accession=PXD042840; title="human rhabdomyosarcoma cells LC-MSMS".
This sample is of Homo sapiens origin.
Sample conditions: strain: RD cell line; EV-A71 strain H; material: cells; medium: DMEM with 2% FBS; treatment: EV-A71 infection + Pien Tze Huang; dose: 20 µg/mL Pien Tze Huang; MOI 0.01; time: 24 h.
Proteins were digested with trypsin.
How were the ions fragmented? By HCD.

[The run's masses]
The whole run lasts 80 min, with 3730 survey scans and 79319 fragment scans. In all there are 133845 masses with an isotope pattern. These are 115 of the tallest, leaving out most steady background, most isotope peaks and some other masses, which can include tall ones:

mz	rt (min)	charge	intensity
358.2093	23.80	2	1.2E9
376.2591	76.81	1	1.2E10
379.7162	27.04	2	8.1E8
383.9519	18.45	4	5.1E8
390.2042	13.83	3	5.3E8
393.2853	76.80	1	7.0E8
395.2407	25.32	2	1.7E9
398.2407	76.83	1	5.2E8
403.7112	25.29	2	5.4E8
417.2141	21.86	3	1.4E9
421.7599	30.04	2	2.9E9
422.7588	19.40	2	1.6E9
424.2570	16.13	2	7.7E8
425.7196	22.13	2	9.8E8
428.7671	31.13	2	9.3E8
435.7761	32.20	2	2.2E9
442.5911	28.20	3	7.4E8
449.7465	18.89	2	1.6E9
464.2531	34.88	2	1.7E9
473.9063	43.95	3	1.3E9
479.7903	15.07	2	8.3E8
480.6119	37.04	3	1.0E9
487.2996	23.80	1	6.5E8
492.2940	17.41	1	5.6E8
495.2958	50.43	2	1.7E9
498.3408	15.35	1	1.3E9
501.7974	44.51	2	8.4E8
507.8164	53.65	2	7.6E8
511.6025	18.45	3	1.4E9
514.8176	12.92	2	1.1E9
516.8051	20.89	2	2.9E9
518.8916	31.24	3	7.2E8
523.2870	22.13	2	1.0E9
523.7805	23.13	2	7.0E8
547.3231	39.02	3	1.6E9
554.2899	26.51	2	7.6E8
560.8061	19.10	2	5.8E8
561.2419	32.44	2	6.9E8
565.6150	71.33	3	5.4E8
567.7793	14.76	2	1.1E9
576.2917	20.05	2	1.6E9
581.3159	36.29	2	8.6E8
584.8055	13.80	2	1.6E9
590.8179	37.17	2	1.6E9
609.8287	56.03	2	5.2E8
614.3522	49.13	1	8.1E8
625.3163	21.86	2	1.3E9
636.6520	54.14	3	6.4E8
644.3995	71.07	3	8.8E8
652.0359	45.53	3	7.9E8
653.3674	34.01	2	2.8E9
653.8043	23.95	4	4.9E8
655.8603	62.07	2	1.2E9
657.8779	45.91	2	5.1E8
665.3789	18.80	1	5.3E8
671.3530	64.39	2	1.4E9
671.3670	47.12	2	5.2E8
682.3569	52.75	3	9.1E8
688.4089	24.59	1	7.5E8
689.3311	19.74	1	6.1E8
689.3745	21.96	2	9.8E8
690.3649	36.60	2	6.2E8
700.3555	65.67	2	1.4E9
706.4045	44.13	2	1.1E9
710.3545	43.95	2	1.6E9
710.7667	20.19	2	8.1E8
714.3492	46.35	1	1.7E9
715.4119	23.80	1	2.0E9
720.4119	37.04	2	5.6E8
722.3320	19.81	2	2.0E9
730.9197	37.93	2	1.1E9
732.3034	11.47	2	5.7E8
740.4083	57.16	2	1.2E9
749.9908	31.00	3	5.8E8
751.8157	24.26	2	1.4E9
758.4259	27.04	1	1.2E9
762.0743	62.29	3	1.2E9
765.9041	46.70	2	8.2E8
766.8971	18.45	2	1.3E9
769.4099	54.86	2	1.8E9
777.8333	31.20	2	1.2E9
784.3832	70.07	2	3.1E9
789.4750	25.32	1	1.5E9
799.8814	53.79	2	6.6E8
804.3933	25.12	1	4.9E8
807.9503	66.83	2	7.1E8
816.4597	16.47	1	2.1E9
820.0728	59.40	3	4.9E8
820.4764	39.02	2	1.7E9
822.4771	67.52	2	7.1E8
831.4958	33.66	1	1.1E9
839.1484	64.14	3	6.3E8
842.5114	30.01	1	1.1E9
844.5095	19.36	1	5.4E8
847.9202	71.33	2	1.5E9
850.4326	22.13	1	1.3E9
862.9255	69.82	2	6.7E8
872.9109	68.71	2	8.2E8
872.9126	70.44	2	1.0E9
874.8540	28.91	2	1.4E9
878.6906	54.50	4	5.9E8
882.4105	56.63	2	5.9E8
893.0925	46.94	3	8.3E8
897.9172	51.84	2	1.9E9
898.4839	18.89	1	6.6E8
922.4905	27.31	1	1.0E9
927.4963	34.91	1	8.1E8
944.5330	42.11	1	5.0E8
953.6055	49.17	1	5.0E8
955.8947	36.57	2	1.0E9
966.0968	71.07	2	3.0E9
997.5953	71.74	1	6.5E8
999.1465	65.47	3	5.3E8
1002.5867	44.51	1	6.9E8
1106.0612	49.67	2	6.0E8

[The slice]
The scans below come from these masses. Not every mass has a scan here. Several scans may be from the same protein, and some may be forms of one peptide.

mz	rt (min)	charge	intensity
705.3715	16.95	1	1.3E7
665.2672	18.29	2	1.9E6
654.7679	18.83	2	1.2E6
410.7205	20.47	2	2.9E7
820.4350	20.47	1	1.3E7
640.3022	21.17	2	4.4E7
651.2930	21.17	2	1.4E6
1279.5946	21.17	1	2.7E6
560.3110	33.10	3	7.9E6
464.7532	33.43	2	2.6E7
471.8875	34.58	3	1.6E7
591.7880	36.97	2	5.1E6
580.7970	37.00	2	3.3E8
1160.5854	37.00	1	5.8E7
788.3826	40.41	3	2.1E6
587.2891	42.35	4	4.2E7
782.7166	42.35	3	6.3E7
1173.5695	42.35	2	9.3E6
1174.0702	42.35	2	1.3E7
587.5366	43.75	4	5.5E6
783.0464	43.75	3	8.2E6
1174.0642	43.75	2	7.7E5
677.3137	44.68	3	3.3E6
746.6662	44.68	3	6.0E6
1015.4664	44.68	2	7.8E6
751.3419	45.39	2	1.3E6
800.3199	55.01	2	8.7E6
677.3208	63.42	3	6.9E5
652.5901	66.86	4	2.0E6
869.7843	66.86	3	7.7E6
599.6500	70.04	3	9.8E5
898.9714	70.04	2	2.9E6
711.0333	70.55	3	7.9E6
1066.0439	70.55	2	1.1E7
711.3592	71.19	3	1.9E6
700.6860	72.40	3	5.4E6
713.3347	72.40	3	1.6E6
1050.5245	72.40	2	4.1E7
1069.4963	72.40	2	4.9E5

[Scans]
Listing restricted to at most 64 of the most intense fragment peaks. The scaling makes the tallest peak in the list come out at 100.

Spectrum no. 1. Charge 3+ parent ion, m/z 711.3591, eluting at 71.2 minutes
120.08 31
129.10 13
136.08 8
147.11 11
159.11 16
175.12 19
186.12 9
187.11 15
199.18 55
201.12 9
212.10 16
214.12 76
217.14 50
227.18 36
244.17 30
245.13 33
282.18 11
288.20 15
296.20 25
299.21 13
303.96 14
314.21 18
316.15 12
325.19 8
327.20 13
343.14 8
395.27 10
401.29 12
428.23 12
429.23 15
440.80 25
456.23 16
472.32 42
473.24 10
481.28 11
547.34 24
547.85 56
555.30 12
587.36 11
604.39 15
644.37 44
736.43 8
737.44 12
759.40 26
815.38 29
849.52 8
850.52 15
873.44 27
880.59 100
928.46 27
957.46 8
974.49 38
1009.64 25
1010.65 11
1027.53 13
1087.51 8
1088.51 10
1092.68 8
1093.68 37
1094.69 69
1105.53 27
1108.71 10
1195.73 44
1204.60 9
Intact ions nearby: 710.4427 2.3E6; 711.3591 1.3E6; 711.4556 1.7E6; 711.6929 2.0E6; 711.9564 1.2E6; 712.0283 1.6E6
Peptide call: MLLDPMGGIVMTNDGN[+0.9840]AILR [99%]
Protein: T-complex protein 1 subunit gamma (CCT3, P49368)
Labelled peaks:
217.14	a2
644.37	y6
472.32	y4
974.49	y9
245.13	b2
815.38	b8
928.46	b9
873.44	y8
1105.53	y10
759.40	y7
175.12	y1
456.23	internal PMGGI
288.20	y2
327.20	internal GGIV
1027.53	b10
401.29	y3
555.30	internal PMGGIV
587.36	y5
473.24	b4
1088.51	y10-NH3
1204.60	y11
957.46	y9-NH3
343.14	internal PMGG

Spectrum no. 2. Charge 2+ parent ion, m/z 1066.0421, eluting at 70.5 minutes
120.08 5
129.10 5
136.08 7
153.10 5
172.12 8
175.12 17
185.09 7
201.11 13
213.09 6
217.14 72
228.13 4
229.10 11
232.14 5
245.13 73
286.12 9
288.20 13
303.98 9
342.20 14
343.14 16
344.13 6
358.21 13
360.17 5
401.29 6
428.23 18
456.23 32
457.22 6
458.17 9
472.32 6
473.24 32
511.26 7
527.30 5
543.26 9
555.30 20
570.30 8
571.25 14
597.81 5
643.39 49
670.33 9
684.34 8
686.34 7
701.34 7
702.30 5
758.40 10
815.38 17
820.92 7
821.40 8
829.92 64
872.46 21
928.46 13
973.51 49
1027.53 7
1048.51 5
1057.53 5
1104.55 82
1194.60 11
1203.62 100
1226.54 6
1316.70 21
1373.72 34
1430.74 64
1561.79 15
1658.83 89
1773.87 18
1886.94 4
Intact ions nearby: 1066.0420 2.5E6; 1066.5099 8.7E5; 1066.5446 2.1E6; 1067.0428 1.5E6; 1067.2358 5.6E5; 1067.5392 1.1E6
Relative to scan 1, this peptide measures about 0.99 Da lighter. Shared peaks include that scan's b4, b8, b9, b10, y1, y2, y3 and y4. Shifted by that mass: scan 1's y6 to 643.39, y8 to 872.46, y9 to 973.51, y10 to 1104.55, y11 to 1203.62.
Peptide call: MLLDPMGGIVMTNDGNAILR [99%]
Protein: T-complex protein 1 subunit gamma (CCT3, P49368)
Labelled peaks:
1203.62	y11
1658.83	y16
1104.55	y10
245.13	b2
217.14	a2
829.92	y16++
1430.74	y14
973.51	y9
643.39	y6
1373.72	y13
473.24	b4
456.23	internal PMGGI
872.46	y8
1316.70	y12
555.30	internal PMGGIV
1773.87	y17
175.12	y1
815.38	b8
343.14	internal PMGG
1561.79	y15
342.20	internal LLD
358.21	b3
288.20	y2
928.46	b9
201.11	internal PM-CO
229.10	internal PM
286.12	internal PMG
821.40	y16-NH3++
570.30	b5
1027.53	b10
185.09	internal DP-CO
701.34	b6
820.92	y16-H2O++
401.29	y3
213.09	internal DP
472.32	y4
344.13	internal DPM
1057.53	parent-NH3++
228.13	internal GGI
1886.94	y18

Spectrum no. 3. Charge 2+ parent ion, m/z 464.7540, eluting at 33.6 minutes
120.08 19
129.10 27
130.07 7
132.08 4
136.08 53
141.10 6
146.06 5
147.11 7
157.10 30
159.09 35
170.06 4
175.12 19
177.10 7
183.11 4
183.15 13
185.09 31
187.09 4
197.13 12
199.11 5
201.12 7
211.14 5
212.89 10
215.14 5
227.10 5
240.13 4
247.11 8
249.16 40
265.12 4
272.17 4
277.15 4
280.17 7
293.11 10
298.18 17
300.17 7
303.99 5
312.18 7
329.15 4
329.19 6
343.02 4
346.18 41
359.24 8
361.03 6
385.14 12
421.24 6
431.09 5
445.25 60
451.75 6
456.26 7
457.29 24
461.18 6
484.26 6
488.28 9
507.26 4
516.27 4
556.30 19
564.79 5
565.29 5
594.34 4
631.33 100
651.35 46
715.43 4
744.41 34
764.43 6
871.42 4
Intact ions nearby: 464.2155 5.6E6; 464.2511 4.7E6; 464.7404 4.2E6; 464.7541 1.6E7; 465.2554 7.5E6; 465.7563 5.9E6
Peptide call: YLYEIAR isolated at M+1 [75%]
Protein: Albumin (ALB, P02769, Bos taurus), a common contaminant, if the peptide is right
Labelled peaks:
136.08	Y immonium
651.35	y5
249.16	a2
175.12	y1
488.28	y4
359.24	y3
764.43	y6
277.15	b2

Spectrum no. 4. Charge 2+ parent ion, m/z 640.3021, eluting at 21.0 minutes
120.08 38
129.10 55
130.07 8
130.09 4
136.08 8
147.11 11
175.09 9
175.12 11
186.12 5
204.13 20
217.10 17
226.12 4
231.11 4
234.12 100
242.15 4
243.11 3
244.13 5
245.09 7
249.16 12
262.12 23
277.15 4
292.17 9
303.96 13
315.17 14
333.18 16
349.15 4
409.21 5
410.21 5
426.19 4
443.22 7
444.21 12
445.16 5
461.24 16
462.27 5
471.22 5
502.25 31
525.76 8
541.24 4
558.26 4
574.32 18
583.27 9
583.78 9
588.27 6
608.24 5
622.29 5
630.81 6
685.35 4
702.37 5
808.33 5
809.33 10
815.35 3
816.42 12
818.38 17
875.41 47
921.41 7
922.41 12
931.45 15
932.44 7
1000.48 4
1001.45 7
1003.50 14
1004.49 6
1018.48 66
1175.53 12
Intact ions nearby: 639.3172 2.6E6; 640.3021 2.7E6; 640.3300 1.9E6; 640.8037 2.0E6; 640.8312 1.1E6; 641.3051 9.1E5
Peptide call: NFSDNQLQEGK [99%]
Protein: Transgelin-2 (TAGLN2, P37802)
Labelled peaks:
234.12	a2
1018.48	y9
129.10	y1-H2O
120.08	F immonium
262.12	b2
204.13	y2
574.32	y5
333.18	y3
461.24	y4
931.45	y8
315.17	y3-H2O
444.21	y4-NH3
816.42	y7
147.11	y1
583.27	y10++
443.22	y4-H2O
245.09	b2-NH3
1001.45	y9-NH3
702.37	y6
186.12	y2-H2O
471.22	internal DNQL
445.16	internal SDNQ
130.09	y1-NH3
1000.48	y9-H2O
349.15	b3
242.15	internal QL
685.35	y6-NH3
243.11	internal NQ

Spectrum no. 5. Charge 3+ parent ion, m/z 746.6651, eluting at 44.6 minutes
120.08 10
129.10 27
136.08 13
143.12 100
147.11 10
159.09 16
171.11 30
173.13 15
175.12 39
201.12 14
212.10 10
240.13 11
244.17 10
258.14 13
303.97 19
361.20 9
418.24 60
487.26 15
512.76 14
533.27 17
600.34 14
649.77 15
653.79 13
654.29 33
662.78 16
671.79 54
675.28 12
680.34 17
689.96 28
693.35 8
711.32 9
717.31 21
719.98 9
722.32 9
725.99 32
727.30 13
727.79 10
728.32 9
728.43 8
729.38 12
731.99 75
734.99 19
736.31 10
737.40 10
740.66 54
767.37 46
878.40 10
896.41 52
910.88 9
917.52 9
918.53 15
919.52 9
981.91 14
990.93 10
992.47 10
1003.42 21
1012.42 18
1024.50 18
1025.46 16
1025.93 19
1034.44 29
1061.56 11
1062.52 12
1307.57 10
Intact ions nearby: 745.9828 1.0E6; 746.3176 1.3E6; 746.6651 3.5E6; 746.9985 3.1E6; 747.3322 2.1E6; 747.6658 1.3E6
Peptide call: GLSEDTTEETLKESFDGSVR with a calcium ion in place of two protons (+37.947 Da); the site is not settled [40%]
Protein: Nucleolin (NCL, P19338), if the peptide is right
Labelled peaks:
143.12	a2
418.24	y4
740.66	parent-H2O+++
671.79	b12++
896.41	y8
767.37	y7
175.12	y1
171.11	b2
1034.44	y18++
689.96	y18+++
1025.93	y18-NH3++
1024.50	y9
533.27	y5
680.34	y6
662.78	b12-H2O++
173.13	internal LS-CO
201.12	internal LS
981.91	y17-H2O++
512.76	y9++
727.30	b13-H2O++
258.14	b3
240.13	b3-H2O
736.31	b13++
120.08	F immonium
990.93	y17++
727.79	b13-NH3++
878.40	y8-H2O
910.88	b16++

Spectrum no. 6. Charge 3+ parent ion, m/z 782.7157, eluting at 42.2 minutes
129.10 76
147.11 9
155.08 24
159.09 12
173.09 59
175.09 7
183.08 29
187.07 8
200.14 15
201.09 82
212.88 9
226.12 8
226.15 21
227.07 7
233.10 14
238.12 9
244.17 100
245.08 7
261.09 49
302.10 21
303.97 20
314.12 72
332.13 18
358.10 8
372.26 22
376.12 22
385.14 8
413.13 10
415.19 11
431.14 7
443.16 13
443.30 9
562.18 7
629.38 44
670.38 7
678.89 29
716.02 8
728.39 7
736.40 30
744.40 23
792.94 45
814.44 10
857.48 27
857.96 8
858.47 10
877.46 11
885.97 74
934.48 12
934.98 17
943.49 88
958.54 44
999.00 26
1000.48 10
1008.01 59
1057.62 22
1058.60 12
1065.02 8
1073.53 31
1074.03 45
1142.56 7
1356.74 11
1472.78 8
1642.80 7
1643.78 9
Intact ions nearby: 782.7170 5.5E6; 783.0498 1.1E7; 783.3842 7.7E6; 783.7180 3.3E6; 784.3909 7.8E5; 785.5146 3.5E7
Peptide call: EAMEDGEIDGNKVTLDWAKPK [99%]
Protein: Nucleolin (NCL, P19338)
Labelled peaks:
244.17	y2
943.49	y17++
201.09	b2
129.10	y1-H2O
885.97	y16++
314.12	b3-H2O
173.09	a2
1008.01	y18++
261.09	internal ME
792.94	y14++
1074.03	y19++ M+1
629.38	y5
958.54	y8
1073.53	y19++
736.40	y13++
183.08	b2-H2O
678.89	y12++
857.48	y7
999.00	y18-H2O++
744.40	y6
376.12	internal MED
1057.62	y9
372.26	y3
302.10	internal EDG
226.15	y2-H2O
332.13	b3
934.98	y17-NH3++
200.14	internal AK
233.10	internal ME-CO
443.16	b4-H2O
159.09	W immonium
934.48	y17-H2O++
877.46	y16-NH3++
1356.74	y12
443.30	y4
147.11	y1
358.10	internal MED-H2O
187.07	internal GE
1065.02	y19-NH3++
716.02	y19+++
431.14	internal EDGE
245.08	internal ED
670.38	y12-NH3++
227.07	internal ED-H2O

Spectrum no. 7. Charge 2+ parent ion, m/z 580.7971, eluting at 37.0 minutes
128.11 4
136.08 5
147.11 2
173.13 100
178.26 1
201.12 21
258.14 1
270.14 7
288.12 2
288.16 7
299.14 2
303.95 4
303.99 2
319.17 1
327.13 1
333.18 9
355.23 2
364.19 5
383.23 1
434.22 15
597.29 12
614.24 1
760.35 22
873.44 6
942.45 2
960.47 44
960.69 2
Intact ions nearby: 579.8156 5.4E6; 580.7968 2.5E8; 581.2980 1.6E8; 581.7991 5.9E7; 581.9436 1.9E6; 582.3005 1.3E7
Peptide call: SISLYYTGEK [99%]
Protein: Nucleolin (NCL, P19338)
Labelled peaks:
173.13	a2
960.47	y8
760.35	y6
201.12	b2
434.22	y4
597.29	y5
333.18	y3
270.14	b3-H2O
288.16	b3
873.44	y7
136.08	Y immonium
364.19	internal SLY
942.45	y8-H2O
299.14	internal YY-CO
288.12	internal TGE
147.11	y1
383.23	b4-H2O
258.14	y2-H2O
327.13	internal YY

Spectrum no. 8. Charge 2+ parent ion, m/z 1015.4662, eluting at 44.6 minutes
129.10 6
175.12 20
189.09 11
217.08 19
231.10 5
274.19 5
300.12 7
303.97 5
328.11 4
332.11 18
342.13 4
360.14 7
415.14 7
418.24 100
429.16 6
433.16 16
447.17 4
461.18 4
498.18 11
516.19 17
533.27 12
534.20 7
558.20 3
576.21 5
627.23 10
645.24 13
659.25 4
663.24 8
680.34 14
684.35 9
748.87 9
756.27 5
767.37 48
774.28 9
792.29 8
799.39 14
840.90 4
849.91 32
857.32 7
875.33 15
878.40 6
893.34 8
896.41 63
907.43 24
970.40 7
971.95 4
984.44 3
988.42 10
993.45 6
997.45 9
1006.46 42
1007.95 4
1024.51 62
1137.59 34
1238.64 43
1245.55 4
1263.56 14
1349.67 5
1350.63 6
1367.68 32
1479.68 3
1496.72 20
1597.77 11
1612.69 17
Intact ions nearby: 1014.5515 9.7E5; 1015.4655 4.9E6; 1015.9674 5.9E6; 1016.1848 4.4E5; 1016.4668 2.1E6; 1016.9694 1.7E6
Peptide call: SEDTTEETLKESFDGSVR [99%]
Protein: Nucleolin (NCL, P19338)
Labelled peaks:
418.24	y4
896.41	y8
1024.51	y9
767.37	y7
1238.64	y11
1006.46	parent-H2O++
1137.59	y10
849.91	y15++
1367.68	y12
907.43	y16++
175.12	y1
1496.72	y13
217.08	b2
332.11	b3
516.19	b5-H2O
1612.69	b14
433.16	b4
875.33	b8-H2O
680.34	y6
1263.56	b11
799.39	y14++
645.24	b6-H2O
533.27	y5
189.09	a2
1597.77	y14
988.42	b9-H2O
748.87	y13++
774.28	b7-H2O
684.35	y12++
663.24	b6
893.34	b8
792.29	b7
360.14	internal TEE
534.20	b5
415.14	b4-H2O
878.40	y8-H2O
231.10	internal TE
274.19	y2
1349.67	y12-H2O
1245.55	b11-H2O
461.18	internal TTEE
447.17	internal EDTT
342.13	internal TEE-H2O
971.95	y17++
840.90	y15-H2O++
1479.68	y13-NH3

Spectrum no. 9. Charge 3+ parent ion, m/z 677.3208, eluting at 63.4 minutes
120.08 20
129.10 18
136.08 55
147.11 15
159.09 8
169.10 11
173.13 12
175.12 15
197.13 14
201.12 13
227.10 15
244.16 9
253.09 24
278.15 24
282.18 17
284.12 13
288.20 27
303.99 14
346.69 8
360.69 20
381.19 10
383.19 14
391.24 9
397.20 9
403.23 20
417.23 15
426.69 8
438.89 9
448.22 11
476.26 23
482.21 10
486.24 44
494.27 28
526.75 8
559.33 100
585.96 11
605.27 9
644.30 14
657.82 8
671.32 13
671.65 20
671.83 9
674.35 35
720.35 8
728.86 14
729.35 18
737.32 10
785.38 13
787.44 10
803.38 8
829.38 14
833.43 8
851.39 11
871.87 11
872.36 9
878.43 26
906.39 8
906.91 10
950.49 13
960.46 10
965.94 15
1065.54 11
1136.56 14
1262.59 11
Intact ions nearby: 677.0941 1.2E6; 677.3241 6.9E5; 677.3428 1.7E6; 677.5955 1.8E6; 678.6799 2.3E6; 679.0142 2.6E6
Peptide call: VTQDELKEVFEDAAEIR with a calcium ion in place of two protons (+37.947 Da); the site is not settled [90%]
Protein: Nucleolin (NCL, P19338)
Labelled peaks:
559.33	y5
674.35	y6
288.20	y2
671.65	parent-NH3+++
120.08	F immonium
729.35	y12++
175.12	y1
965.94	y16++
644.30	y16+++
201.12	b2
671.32	parent-H2O+++
785.38	y7-H2O
173.13	a2
851.39	y14++
871.87	b15++
482.21	b8-H2O++
906.91	y15-NH3++
605.27	b10-H2O++
803.38	y7
720.35	y12-H2O++

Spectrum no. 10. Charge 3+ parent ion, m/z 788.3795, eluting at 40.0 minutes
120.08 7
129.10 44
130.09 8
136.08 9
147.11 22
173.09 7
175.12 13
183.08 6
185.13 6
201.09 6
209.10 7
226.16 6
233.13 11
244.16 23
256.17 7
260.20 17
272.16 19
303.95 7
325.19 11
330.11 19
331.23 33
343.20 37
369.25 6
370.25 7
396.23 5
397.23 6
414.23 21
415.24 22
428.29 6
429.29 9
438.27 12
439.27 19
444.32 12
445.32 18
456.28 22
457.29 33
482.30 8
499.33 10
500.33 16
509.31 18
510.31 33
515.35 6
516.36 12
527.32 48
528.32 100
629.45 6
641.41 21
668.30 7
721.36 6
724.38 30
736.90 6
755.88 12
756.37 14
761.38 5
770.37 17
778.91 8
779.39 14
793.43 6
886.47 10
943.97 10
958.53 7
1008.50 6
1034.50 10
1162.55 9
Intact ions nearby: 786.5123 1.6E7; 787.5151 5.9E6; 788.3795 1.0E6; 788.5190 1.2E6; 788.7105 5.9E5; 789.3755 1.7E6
Against scan 6, the neutral mass is about 16.99 Da heavier. Recurring here: that scan's b2, y1, y2 and y8.
Peptide call: EAM[+15.9949]EDGEIDGN[+0.9840]KVTLDWAKPK [85%]
Protein: Nucleolin (NCL, P19338)
Labelled peaks:
129.10	y1-H2O
244.16	y2
147.11	y1
330.11	b3-H2O
943.97	y17++
886.47	y16++
130.09	y1-NH3
173.09	a2
958.53	y8
201.09	b2
1008.50	y18++
793.43	y14++
183.08	b2-H2O
226.16	y2-H2O
736.90	y13++

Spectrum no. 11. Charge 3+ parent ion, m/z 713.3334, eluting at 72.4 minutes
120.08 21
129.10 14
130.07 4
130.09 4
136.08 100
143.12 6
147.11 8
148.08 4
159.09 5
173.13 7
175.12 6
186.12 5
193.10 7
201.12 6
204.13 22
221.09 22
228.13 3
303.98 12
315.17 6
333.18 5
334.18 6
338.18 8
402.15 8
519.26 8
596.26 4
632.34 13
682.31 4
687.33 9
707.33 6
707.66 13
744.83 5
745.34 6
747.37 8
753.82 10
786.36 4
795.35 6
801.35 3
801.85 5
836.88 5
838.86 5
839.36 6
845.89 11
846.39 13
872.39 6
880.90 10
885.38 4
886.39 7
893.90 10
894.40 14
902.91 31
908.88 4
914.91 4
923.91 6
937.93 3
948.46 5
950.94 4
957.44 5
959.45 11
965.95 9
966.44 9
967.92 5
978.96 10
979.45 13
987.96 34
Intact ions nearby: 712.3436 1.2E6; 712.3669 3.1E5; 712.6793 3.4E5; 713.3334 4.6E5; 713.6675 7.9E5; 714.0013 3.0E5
Peptide call: YGINTTDIFQTVDLWEGK + a calcium ion in place of two protons (+37.947 Da) (site open) [90%]
Protein: Transgelin-2 (TAGLN2, P37802)
Labelled peaks:
136.08	Y immonium
987.96	y17++
902.91	y15++
221.09	b2
204.13	y2
120.08	F immonium
894.40	y15-NH3++
129.10	y1-H2O
846.39	y14++ M+1
707.66	parent-NH3+++
979.45	y17-NH3++
632.34	y5
959.45	y16++
845.89	y14++
893.90	y15-H2O++
978.96	y17-H2O++
747.37	y6
147.11	y1
519.26	y4
173.13	internal TV-CO
193.10	a2
201.12	internal TV
315.17	y3-H2O
334.18	b3
707.33	parent-H2O+++
745.34	y12++ M+1
795.35	y13++
159.09	W immonium
744.83	y12++
333.18	y3
186.12	y2-H2O
836.88	y14-H2O++
786.36	y13-H2O++
130.09	y1-NH3
950.94	y16-NH3++
228.13	internal IN

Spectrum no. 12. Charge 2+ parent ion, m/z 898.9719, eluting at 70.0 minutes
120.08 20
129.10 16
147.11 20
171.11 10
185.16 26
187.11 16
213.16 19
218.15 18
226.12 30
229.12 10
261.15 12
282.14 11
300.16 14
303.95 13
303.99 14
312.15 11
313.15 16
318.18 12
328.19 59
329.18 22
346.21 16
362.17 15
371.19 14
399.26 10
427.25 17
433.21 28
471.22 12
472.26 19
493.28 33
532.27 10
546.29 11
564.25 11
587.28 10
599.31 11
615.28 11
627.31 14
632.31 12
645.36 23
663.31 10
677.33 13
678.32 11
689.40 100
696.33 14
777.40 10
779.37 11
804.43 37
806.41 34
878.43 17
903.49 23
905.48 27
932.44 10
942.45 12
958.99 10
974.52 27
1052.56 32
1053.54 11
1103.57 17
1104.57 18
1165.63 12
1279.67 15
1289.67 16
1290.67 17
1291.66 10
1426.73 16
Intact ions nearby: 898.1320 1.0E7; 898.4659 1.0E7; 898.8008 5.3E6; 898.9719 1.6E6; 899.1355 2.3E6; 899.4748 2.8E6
Peptide call: PTTAFNLFVGNLNFNK [99%]
Protein: Nucleolin (NCL, P19338)
Labelled peaks:
806.41	y7
1052.56	y9
905.48	y8
147.11	y1
120.08	F immonium
1426.73	y12
129.10	y1-H2O
1279.67	y11
300.16	b3
371.19	b4
261.15	y2
632.31	b6
1165.63	y10
282.14	b3-H2O
615.28	b6-NH3
171.11	a2

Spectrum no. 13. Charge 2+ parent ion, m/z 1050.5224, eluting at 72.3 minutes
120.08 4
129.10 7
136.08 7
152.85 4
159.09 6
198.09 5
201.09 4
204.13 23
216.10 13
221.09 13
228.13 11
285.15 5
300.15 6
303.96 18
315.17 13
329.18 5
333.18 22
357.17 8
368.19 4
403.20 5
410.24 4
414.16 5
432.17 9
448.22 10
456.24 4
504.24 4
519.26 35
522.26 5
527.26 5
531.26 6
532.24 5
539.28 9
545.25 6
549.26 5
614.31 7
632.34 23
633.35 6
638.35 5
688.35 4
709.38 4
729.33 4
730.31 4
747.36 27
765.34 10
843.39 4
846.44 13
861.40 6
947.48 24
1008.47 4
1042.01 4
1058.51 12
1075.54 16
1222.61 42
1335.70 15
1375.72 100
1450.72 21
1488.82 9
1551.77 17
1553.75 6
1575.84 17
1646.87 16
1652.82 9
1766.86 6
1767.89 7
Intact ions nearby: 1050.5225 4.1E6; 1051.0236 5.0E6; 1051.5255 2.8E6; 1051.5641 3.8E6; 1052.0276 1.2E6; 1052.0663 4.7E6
Compared with scan 11, this peptide measures about 37.95 Da lighter. Recurring here: scan 11's b2, y2, y3, y4, y5 and y6.
Peptide call: YGINTTDIFQTVDLWEGK [99%]
Protein: Transgelin-2 (TAGLN2, P37802)
Labelled peaks:
1222.61	y10
519.26	y4
747.36	y6
947.48	y8
204.13	y2
632.34	y5
333.18	y3
1450.72	y12
1551.77	y13
1075.54	y9
1335.70	y11
221.09	b2
846.44	y7
315.17	y3-H2O
216.10	internal NT
1058.51	y9-NH3
228.13	internal IN
448.22	b4
765.34	b7
432.17	internal NTTD
1652.82	y14
136.08	Y immonium
129.10	y1-H2O
1766.86	y15
861.40	b8-NH3
531.26	b5-H2O
159.09	W immonium
532.24	b5-NH3
285.15	internal GIN
549.26	b5
329.18	internal INT
198.09	internal NT-H2O
1042.01	parent-NH3++
504.24	internal DIFQ
120.08	F immonium
1008.47	b9-NH3

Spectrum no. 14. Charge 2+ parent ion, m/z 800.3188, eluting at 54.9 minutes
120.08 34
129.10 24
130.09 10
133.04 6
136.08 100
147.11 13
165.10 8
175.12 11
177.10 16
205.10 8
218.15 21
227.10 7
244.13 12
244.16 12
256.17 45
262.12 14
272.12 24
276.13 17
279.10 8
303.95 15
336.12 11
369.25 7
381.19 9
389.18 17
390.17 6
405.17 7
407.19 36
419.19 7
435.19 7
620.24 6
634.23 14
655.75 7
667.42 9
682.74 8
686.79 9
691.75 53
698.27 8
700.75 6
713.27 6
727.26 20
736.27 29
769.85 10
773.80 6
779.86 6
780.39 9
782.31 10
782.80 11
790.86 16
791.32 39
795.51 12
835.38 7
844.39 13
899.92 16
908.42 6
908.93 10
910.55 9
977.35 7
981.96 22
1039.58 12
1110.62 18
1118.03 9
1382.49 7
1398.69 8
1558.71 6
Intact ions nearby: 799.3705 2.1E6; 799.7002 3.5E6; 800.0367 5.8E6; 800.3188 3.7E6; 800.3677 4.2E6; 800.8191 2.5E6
Peptide call: GFGFVDFNSEEDAK with a calcium ion in place of two protons (+37.947 Da); the site is not settled [40%]
Protein: Nucleolin (NCL, P19338), if the peptide is right
Labelled peaks:
120.08	F immonium
129.10	y1-H2O
218.15	y2
177.10	a2
262.12	b3
147.11	y1
130.09	y1-NH3
205.10	b2
698.27	y12++
1382.49	b12
977.35	y8

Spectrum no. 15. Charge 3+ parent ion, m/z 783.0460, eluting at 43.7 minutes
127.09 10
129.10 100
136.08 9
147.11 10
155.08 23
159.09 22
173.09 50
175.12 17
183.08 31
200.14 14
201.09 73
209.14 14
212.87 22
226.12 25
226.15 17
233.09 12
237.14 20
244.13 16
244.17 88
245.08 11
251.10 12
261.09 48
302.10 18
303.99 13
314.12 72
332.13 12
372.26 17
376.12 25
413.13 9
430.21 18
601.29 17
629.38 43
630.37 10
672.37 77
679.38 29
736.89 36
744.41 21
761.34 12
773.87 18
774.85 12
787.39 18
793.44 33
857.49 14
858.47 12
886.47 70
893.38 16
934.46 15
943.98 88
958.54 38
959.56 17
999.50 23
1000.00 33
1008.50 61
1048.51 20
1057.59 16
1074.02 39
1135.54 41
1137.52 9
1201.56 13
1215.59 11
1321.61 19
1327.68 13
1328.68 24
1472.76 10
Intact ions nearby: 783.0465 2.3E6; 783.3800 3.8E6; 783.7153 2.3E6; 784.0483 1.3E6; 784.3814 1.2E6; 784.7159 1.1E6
Relative to scan 6, this peptide measures about 0.99 Da heavier. Shared peaks include scan 6's b3, y1, y2, y3, y5, y6, y7 and y8. Moved by the same mass, divided by the ion's charge: scan 6's y12++ to 679.38, y13++ to 736.89, y14++ to 793.44, y16++ to 886.47, y17++ to 943.98.
Peptide call: EAMEDGEIDGN[+0.9840]KVTLDWAKPK [95%]
Protein: Nucleolin (NCL, P19338)
Labelled peaks:
129.10	y1-H2O
943.98	y17++
244.17	y2
201.09	b2
314.12	b3-H2O
886.47	y16++
1008.50	y18++
173.09	a2
261.09	internal ME
629.38	y5
1074.02	y19++
958.54	y8
736.89	y13++
1000.00	y18-H2O++ M+1
793.44	y14++
183.08	b2-H2O
679.38	y12++
376.12	internal MED
999.50	y18-H2O++
159.09	W immonium
744.41	y6
302.10	internal EDG
226.15	y2-H2O
372.26	y3
244.13	internal N[+0.9840]K
1057.59	y9
857.49	y7
200.14	internal AK
233.09	internal ME-CO
332.13	b3
245.08	internal ED
147.11	y1

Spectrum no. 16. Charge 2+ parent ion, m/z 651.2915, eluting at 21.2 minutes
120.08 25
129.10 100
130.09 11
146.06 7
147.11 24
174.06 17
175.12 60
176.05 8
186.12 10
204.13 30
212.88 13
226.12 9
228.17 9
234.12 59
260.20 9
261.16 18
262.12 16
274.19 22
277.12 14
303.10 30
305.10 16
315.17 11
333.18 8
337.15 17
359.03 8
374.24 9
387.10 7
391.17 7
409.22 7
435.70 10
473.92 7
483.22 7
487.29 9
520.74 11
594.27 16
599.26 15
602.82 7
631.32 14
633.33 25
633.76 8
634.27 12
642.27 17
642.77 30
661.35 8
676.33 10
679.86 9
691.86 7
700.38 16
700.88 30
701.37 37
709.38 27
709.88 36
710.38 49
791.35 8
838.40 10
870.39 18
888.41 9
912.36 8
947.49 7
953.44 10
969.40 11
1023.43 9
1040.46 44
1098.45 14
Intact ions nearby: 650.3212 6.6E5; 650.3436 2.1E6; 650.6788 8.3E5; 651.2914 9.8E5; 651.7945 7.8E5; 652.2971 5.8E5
Peptide call: not identified

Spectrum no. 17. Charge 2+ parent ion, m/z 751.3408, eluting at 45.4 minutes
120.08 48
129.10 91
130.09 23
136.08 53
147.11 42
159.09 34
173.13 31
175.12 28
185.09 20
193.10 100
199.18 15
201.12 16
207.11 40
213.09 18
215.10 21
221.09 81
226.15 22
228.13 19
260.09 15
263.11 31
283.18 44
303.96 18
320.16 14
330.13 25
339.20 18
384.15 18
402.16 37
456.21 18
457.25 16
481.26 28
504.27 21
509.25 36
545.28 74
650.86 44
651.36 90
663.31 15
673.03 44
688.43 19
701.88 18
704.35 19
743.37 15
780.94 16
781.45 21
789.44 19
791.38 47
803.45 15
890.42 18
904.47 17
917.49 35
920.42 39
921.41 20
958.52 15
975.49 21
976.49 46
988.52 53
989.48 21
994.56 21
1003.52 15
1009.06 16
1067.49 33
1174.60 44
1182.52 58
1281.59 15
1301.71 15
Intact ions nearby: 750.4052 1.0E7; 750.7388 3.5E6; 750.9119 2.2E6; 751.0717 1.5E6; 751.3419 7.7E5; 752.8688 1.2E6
Peptide call: GYVDFESAEDLEK [99%]
Protein: Nucleolin (NCL, P19338)
Labelled peaks:
193.10	a2
129.10	y1-H2O
221.09	b2
1182.52	y10
136.08	Y immonium
120.08	F immonium
791.38	y7
147.11	y1
920.42	y8
1067.49	y9
130.09	y1-NH3
504.27	y4
704.35	y6
1281.59	y11
320.16	b3

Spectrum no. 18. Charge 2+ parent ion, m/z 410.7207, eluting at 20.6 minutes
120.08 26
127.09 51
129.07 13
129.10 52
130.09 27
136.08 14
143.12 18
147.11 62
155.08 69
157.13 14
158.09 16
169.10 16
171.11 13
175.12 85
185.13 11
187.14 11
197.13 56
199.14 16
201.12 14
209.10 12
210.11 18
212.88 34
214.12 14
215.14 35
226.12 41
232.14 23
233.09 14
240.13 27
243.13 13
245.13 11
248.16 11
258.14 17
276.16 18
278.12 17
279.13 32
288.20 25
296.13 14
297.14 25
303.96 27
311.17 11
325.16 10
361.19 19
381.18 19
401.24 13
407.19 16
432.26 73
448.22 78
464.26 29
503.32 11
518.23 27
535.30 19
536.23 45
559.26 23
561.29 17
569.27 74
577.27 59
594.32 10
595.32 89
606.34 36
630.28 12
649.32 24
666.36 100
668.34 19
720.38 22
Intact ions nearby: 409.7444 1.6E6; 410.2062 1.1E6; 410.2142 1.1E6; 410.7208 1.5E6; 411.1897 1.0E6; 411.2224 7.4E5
Peptide call: GPAYGLSR [95%]
Protein: Transgelin-2 (TAGLN2, P37802)
Labelled peaks:
666.36	y6
595.32	y5
175.12	y1
432.26	y4
155.08	b2
127.09	a2
226.12	b3
240.13	internal GLS-H2O
258.14	internal GLS
158.09	y1-NH3
136.08	Y immonium
245.13	y2-NH3

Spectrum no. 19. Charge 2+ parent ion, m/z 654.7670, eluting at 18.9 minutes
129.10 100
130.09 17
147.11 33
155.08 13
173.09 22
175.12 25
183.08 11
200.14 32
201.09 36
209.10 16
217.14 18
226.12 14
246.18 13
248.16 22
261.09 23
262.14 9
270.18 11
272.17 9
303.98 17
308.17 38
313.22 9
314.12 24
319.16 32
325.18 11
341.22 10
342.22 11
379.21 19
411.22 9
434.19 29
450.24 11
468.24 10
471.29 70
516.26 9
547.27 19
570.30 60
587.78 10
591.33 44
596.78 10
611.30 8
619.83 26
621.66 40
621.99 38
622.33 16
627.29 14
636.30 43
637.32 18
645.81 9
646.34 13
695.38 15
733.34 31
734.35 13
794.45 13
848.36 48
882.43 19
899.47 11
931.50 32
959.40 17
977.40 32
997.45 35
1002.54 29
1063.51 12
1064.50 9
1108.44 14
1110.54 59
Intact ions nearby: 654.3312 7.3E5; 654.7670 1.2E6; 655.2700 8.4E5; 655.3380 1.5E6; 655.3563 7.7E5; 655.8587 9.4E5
Peptide call: EAMEDGEIDGN[+0.9840]K [99%]
Protein: Nucleolin (NCL, P19338)
Labelled peaks:
129.10	y1-H2O
848.36	y8
201.09	b2
147.11	y1
319.16	y3
977.40	y9
733.34	y7
434.19	y4
314.12	b3-H2O
173.09	a2
547.27	y5
959.40	y9-H2O
130.09	y1-NH3
1108.44	y10
183.08	b2-H2O
262.14	y2

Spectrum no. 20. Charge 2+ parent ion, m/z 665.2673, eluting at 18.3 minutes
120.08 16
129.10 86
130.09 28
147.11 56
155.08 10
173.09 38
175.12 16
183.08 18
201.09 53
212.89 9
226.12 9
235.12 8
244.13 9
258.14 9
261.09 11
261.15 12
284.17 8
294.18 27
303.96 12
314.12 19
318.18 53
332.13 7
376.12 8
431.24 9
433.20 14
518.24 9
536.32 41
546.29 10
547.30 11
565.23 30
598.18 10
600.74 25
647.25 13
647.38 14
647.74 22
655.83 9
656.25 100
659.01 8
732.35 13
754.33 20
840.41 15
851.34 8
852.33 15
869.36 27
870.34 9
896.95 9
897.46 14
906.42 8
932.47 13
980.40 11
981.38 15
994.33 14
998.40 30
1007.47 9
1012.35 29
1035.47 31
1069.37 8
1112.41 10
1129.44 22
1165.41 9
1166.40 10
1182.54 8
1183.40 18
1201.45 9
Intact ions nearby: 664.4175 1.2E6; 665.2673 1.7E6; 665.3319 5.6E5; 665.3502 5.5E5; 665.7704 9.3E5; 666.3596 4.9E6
Against scan 19, this peptide measures about 21.00 Da heavier. The peaks in common include scan 19's b2 and y1. Shifted by that mass: that scan's y9 to 998.40, y10 to 1129.44.
Peptide call: EAMEDGEIDGNK and a sodium ion in place of a proton (+21.982 Da), position not fixed by the fragments [90%]
Protein: Nucleolin (NCL, P19338)
Labelled peaks:
656.25	parent-H2O++
129.10	y1-H2O
147.11	y1
201.09	b2
318.18	y3
173.09	a2
998.40	y9
565.23	y10++
1012.35	b9
130.09	y1-NH3
600.74	y11++
1129.44	y10
314.12	b3-H2O
1183.40	b11
183.08	b2-H2O
981.38	y9-NH3
994.33	b9-H2O
433.20	y4
732.35	y7
261.15	y2
980.40	y9-H2O
1166.40	b11-NH3
598.18	b5
546.29	y5
1112.41	y10-NH3
244.13	y2-NH3
1165.41	b11-H2O
1069.37	b10
332.13	b3

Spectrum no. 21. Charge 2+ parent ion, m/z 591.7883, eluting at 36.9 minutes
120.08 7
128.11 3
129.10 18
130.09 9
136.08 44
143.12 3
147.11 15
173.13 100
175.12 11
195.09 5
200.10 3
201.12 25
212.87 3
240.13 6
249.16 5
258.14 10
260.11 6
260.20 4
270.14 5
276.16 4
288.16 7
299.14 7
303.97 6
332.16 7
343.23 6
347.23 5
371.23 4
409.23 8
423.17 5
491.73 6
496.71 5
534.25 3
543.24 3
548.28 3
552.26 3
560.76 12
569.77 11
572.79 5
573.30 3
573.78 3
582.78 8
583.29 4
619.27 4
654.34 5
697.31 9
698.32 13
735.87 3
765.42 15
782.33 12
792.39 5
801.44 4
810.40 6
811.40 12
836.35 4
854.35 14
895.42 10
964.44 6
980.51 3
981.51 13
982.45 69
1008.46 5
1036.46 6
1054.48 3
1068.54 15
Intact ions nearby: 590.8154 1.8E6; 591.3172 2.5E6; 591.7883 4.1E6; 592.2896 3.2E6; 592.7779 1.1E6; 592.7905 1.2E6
Relative to scan 7, this peptide measures about 21.98 Da heavier. The peaks in common include that scan's b2, b3 and y1. Moved by the same mass: that scan's y5 to 619.27, y6 to 782.33, y7 to 895.42, y8 to 982.45.
Peptide call: SISLYYTGEK with a sodium ion in place of a proton (+21.982 Da); the site is not settled [90%]
Protein: Nucleolin (NCL, P19338)
Labelled peaks:
173.13	a2
982.45	y8
136.08	Y immonium
201.12	b2
129.10	y1-H2O
147.11	y1
782.33	y6
895.42	y7
130.09	y1-NH3
582.78	parent-H2O++
288.16	b3
964.44	y8-H2O
810.40	b7-H2O
491.73	y8++
1036.46	b9
1008.46	a9
270.14	b3-H2O
619.27	y5
548.28	y9++

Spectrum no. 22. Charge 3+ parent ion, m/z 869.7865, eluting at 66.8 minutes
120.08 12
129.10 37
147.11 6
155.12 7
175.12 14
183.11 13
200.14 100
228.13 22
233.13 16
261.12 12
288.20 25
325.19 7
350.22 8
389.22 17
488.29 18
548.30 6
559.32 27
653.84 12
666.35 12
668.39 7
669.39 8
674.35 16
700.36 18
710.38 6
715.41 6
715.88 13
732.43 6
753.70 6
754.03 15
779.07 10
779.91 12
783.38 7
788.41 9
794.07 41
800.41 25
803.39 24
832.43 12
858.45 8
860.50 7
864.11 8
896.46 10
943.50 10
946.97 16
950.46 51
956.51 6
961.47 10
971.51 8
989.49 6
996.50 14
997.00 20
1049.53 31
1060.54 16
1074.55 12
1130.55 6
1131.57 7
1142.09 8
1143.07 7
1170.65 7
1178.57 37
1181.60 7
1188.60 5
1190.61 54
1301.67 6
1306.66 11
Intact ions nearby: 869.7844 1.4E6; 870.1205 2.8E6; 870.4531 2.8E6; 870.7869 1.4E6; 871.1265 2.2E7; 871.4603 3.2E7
Compared with scan 9, the neutral mass is about 577.40 Da heavier. Shared peaks include that scan's y1, y2, y5, y6 and y7.
Peptide call: NLPYKVTQDELKEVFEDAAEIR [99%]
Protein: Nucleolin (NCL, P19338)
Labelled peaks:
200.14	a2
1190.61	y20++
950.46	y8
794.07	y20+++
1178.57	y10
1049.53	y9
559.32	y5
288.20	y2
803.39	y7
228.13	b2
997.00	y17++ M+1
488.29	y4
389.22	internal PYK
946.97	y16++
1060.54	b18++
233.13	internal PY-CO
674.35	y6
996.50	y17++
175.12	y1
261.12	internal PY
779.91	b13++
120.08	F immonium
653.84	y11++
1306.66	y11
1142.09	y19++
864.11	parent-NH3+++
1181.60	y20-H2O++
325.19	b3
710.38	y12++
715.41	b6
1301.67	b11
1188.60	b10

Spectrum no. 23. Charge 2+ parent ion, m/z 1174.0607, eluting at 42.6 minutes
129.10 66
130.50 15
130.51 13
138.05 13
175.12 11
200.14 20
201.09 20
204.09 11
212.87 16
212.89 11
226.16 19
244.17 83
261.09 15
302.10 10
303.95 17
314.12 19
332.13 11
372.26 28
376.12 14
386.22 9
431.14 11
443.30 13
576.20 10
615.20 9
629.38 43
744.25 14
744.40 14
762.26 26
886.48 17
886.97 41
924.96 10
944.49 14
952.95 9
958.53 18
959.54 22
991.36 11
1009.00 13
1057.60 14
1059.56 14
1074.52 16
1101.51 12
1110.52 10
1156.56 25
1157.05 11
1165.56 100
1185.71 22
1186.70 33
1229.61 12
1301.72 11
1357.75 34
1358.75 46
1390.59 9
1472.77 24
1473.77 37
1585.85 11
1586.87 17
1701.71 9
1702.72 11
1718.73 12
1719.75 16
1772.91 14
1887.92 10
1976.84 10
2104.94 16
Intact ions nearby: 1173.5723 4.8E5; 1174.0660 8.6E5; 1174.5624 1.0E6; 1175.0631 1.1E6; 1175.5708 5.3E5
Same neutral mass as scan 15, in a different charge state. Shared peaks include scan 15's b3, y2, y3, y5, y6, y8, y9 and y16++.
Peptide call: EAMEDGEIDGN[+0.9840]KVTLDWAKPK [95%]
Protein: Nucleolin (NCL, P19338)
Labelled peaks:
1165.56	parent-NH3++
244.17	y2
129.10	y1-H2O
1358.75	y12 M+1
629.38	y5
1473.77	y13 M+1
1357.75	y12
372.26	y3
762.26	b7
1472.77	y13
959.54	y8 M+1
1185.71	y10
200.14	internal AK
201.09	b2
314.12	b3-H2O
226.16	y2-H2O
958.53	y8
886.48	y16++
1719.75	b16 M+1
261.09	internal ME
376.12	internal MED
744.40	y6
1057.60	y9
744.25	b7-H2O
443.30	y4
1718.73	b16
332.13	b3
1585.85	y14
431.14	internal EDGE
1702.72	b16-NH3 M+1
302.10	internal EDG
576.20	b5
615.20	b6-H2O
1701.71	b16-NH3
386.22	internal WAK

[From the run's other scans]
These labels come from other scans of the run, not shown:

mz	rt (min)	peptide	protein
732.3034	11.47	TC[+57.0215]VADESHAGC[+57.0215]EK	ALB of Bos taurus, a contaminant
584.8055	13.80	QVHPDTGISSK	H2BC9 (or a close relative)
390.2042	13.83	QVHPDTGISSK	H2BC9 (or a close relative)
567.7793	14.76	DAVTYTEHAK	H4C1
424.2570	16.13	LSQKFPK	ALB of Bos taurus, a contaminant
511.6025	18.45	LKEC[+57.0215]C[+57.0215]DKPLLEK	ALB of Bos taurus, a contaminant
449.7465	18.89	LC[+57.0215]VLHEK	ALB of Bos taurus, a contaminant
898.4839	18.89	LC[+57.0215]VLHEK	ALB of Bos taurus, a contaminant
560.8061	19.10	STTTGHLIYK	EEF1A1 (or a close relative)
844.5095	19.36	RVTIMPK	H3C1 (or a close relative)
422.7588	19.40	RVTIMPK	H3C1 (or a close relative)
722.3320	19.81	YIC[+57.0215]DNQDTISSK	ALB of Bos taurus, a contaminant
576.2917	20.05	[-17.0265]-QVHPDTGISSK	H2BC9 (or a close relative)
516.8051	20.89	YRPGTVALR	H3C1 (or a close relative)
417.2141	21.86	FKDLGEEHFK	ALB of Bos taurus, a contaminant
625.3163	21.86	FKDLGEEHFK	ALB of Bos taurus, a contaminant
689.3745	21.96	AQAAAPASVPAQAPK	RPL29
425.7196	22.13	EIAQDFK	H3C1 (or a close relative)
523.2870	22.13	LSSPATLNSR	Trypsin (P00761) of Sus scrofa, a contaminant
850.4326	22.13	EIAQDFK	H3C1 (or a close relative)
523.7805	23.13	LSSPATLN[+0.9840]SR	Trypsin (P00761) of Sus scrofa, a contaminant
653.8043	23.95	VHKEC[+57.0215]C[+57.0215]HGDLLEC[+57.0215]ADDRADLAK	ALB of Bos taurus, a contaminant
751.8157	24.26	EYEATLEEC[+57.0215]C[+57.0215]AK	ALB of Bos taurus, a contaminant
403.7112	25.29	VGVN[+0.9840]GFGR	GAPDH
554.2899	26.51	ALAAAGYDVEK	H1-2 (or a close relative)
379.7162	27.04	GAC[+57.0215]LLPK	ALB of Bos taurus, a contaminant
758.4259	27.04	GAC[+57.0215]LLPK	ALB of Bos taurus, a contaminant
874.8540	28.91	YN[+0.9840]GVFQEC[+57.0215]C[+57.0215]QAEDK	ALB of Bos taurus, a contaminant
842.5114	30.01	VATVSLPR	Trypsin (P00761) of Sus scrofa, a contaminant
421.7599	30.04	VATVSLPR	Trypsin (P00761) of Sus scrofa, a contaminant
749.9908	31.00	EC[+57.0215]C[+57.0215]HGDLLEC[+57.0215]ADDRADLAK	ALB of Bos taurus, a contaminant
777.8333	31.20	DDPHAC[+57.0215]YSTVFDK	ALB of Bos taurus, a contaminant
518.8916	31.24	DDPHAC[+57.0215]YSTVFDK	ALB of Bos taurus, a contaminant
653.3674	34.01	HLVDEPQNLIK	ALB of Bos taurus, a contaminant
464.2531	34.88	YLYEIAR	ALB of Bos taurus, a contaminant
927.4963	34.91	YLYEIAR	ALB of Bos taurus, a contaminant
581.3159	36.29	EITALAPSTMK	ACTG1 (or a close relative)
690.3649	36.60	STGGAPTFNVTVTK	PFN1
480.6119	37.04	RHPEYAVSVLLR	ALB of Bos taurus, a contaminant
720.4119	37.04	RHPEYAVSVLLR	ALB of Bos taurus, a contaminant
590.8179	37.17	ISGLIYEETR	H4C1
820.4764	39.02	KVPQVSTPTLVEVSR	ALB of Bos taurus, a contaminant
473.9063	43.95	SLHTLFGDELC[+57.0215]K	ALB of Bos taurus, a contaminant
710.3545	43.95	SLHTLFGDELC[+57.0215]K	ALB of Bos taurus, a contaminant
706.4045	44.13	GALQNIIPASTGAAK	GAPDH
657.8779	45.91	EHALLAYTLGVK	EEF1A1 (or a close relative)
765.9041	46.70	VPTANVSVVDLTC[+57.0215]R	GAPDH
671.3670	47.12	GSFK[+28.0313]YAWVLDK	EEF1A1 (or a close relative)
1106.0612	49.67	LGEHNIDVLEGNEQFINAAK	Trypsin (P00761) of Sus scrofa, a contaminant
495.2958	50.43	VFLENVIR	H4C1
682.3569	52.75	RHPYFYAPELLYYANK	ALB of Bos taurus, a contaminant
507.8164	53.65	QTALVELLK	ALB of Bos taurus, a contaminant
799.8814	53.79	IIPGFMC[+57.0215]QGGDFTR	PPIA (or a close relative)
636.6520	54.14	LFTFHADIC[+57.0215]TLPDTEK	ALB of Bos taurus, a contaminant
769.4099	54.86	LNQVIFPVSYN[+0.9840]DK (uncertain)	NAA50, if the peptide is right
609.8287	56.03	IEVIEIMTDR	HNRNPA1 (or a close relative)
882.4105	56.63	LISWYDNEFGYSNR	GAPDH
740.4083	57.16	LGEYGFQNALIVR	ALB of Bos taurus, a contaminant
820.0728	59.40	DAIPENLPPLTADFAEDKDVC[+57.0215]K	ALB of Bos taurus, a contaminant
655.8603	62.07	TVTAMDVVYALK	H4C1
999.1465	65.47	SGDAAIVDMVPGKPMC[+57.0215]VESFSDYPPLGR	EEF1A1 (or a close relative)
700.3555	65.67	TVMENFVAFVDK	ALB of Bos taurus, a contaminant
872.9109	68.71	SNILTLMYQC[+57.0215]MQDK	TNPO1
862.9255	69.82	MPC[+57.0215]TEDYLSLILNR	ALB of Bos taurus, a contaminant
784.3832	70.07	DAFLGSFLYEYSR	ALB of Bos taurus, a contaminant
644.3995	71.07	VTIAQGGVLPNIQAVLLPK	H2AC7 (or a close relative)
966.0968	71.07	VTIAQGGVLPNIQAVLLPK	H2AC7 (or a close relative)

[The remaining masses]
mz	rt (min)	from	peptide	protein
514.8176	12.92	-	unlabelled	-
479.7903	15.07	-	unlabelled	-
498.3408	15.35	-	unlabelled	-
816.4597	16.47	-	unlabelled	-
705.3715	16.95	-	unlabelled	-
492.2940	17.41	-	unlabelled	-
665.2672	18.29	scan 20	EAMEDGEIDGNK with a sodium ion in place of a proton (+21.982 Da) (unlocalised)	NCL
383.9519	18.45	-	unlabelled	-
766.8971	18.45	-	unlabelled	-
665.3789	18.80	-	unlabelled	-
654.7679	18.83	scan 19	EAMEDGEIDGN[+0.9840]K	NCL
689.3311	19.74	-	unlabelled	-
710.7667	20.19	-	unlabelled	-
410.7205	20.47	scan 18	GPAYGLSR	TAGLN2
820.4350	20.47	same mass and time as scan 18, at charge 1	GPAYGLSR	TAGLN2
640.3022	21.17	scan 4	NFSDNQLQEGK	TAGLN2
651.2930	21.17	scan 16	unlabelled	-
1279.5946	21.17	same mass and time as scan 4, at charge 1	NFSDNQLQEGK	TAGLN2
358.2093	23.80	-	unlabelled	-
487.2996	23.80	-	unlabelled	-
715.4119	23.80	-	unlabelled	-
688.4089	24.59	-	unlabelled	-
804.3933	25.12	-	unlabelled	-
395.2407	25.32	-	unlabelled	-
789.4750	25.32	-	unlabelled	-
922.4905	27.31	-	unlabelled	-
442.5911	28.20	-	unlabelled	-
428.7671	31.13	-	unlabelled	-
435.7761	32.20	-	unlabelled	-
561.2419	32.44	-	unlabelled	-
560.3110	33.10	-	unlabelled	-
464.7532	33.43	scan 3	YLYEIAR isolated at M+1 (uncertain)	ALB of Bos taurus, a contaminant, if the peptide is right
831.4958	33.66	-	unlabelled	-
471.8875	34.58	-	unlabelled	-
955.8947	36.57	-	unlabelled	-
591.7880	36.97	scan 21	SISLYYTGEK + a sodium ion in place of a proton (+21.982 Da) (site open)	NCL
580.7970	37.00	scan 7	SISLYYTGEK	NCL
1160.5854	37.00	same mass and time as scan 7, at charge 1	SISLYYTGEK	NCL
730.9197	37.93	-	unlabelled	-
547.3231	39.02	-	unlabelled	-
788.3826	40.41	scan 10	EAM[+15.9949]EDGEIDGN[+0.9840]KVTLDWAKPK	NCL
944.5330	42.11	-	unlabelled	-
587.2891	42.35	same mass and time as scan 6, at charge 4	EAMEDGEIDGNKVTLDWAKPK	NCL
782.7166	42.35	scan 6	EAMEDGEIDGNKVTLDWAKPK	NCL
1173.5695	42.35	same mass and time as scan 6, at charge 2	EAMEDGEIDGNKVTLDWAKPK	NCL
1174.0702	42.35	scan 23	EAMEDGEIDGN[+0.9840]KVTLDWAKPK	NCL
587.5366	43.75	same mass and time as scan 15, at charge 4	EAMEDGEIDGN[+0.9840]KVTLDWAKPK	NCL
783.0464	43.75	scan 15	EAMEDGEIDGN[+0.9840]KVTLDWAKPK	NCL
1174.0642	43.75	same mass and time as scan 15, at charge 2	EAMEDGEIDGN[+0.9840]KVTLDWAKPK	NCL
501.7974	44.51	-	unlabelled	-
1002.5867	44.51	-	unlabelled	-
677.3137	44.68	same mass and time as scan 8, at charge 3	SEDTTEETLKESFDGSVR	NCL
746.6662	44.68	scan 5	GLSEDTTEETLKESFDGSVR with a calcium ion in place of two protons (+37.947 Da) (unlocalised) (only a guess)	NCL, if the peptide is right
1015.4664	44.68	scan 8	SEDTTEETLKESFDGSVR	NCL
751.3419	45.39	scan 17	GYVDFESAEDLEK	NCL
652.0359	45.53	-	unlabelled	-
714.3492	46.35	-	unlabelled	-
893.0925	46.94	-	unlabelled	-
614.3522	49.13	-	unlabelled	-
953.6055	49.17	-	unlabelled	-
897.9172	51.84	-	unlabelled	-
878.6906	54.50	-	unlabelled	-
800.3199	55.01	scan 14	GFGFVDFNSEEDAK + a calcium ion in place of two protons (+37.947 Da) (site open) (only a guess)	NCL, if the peptide is right
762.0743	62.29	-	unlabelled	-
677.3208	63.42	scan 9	VTQDELKEVFEDAAEIR with a calcium ion in place of two protons (+37.947 Da) (unlocalised)	NCL
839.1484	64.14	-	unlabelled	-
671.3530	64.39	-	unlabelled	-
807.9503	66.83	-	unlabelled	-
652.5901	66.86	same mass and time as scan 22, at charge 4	NLPYKVTQDELKEVFEDAAEIR	NCL
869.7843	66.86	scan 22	NLPYKVTQDELKEVFEDAAEIR	NCL
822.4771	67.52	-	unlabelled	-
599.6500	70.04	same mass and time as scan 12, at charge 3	PTTAFNLFVGNLNFNK	NCL
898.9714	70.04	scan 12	PTTAFNLFVGNLNFNK	NCL
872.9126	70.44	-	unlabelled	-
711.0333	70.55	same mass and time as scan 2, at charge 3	MLLDPMGGIVMTNDGNAILR	CCT3
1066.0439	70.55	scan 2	MLLDPMGGIVMTNDGNAILR	CCT3
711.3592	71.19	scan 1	MLLDPMGGIVMTNDGN[+0.9840]AILR	CCT3
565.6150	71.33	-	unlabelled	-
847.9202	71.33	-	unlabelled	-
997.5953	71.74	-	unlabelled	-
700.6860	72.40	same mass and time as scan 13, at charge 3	YGINTTDIFQTVDLWEGK	TAGLN2
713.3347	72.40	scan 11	YGINTTDIFQTVDLWEGK + a calcium ion in place of two protons (+37.947 Da) (site open)	TAGLN2
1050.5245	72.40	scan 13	YGINTTDIFQTVDLWEGK	TAGLN2
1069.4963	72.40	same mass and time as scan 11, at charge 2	YGINTTDIFQTVDLWEGK and a calcium ion in place of two protons (+37.947 Da), position not fixed by the fragments	TAGLN2
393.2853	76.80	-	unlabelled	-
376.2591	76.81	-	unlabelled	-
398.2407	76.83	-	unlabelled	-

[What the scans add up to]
- Scans 4, 11, 13 and 18: 3 peptides of Transgelin-2 (TAGLN2, P37802). These scans cover residues 5-12, 103-120 and 161-171 of its 199 residues.
- Scans 6, 7, 8, 9, 10, 12, 15, 17, 19, 20, 21, 22 and 23: 8 peptides of Nucleolin (NCL, P19338). These scans cover residues 303-318, 350-362, 399-420, 458-467, 580-597 and 628-648 of its 710 residues. Scans 5 and 14 may belong here too.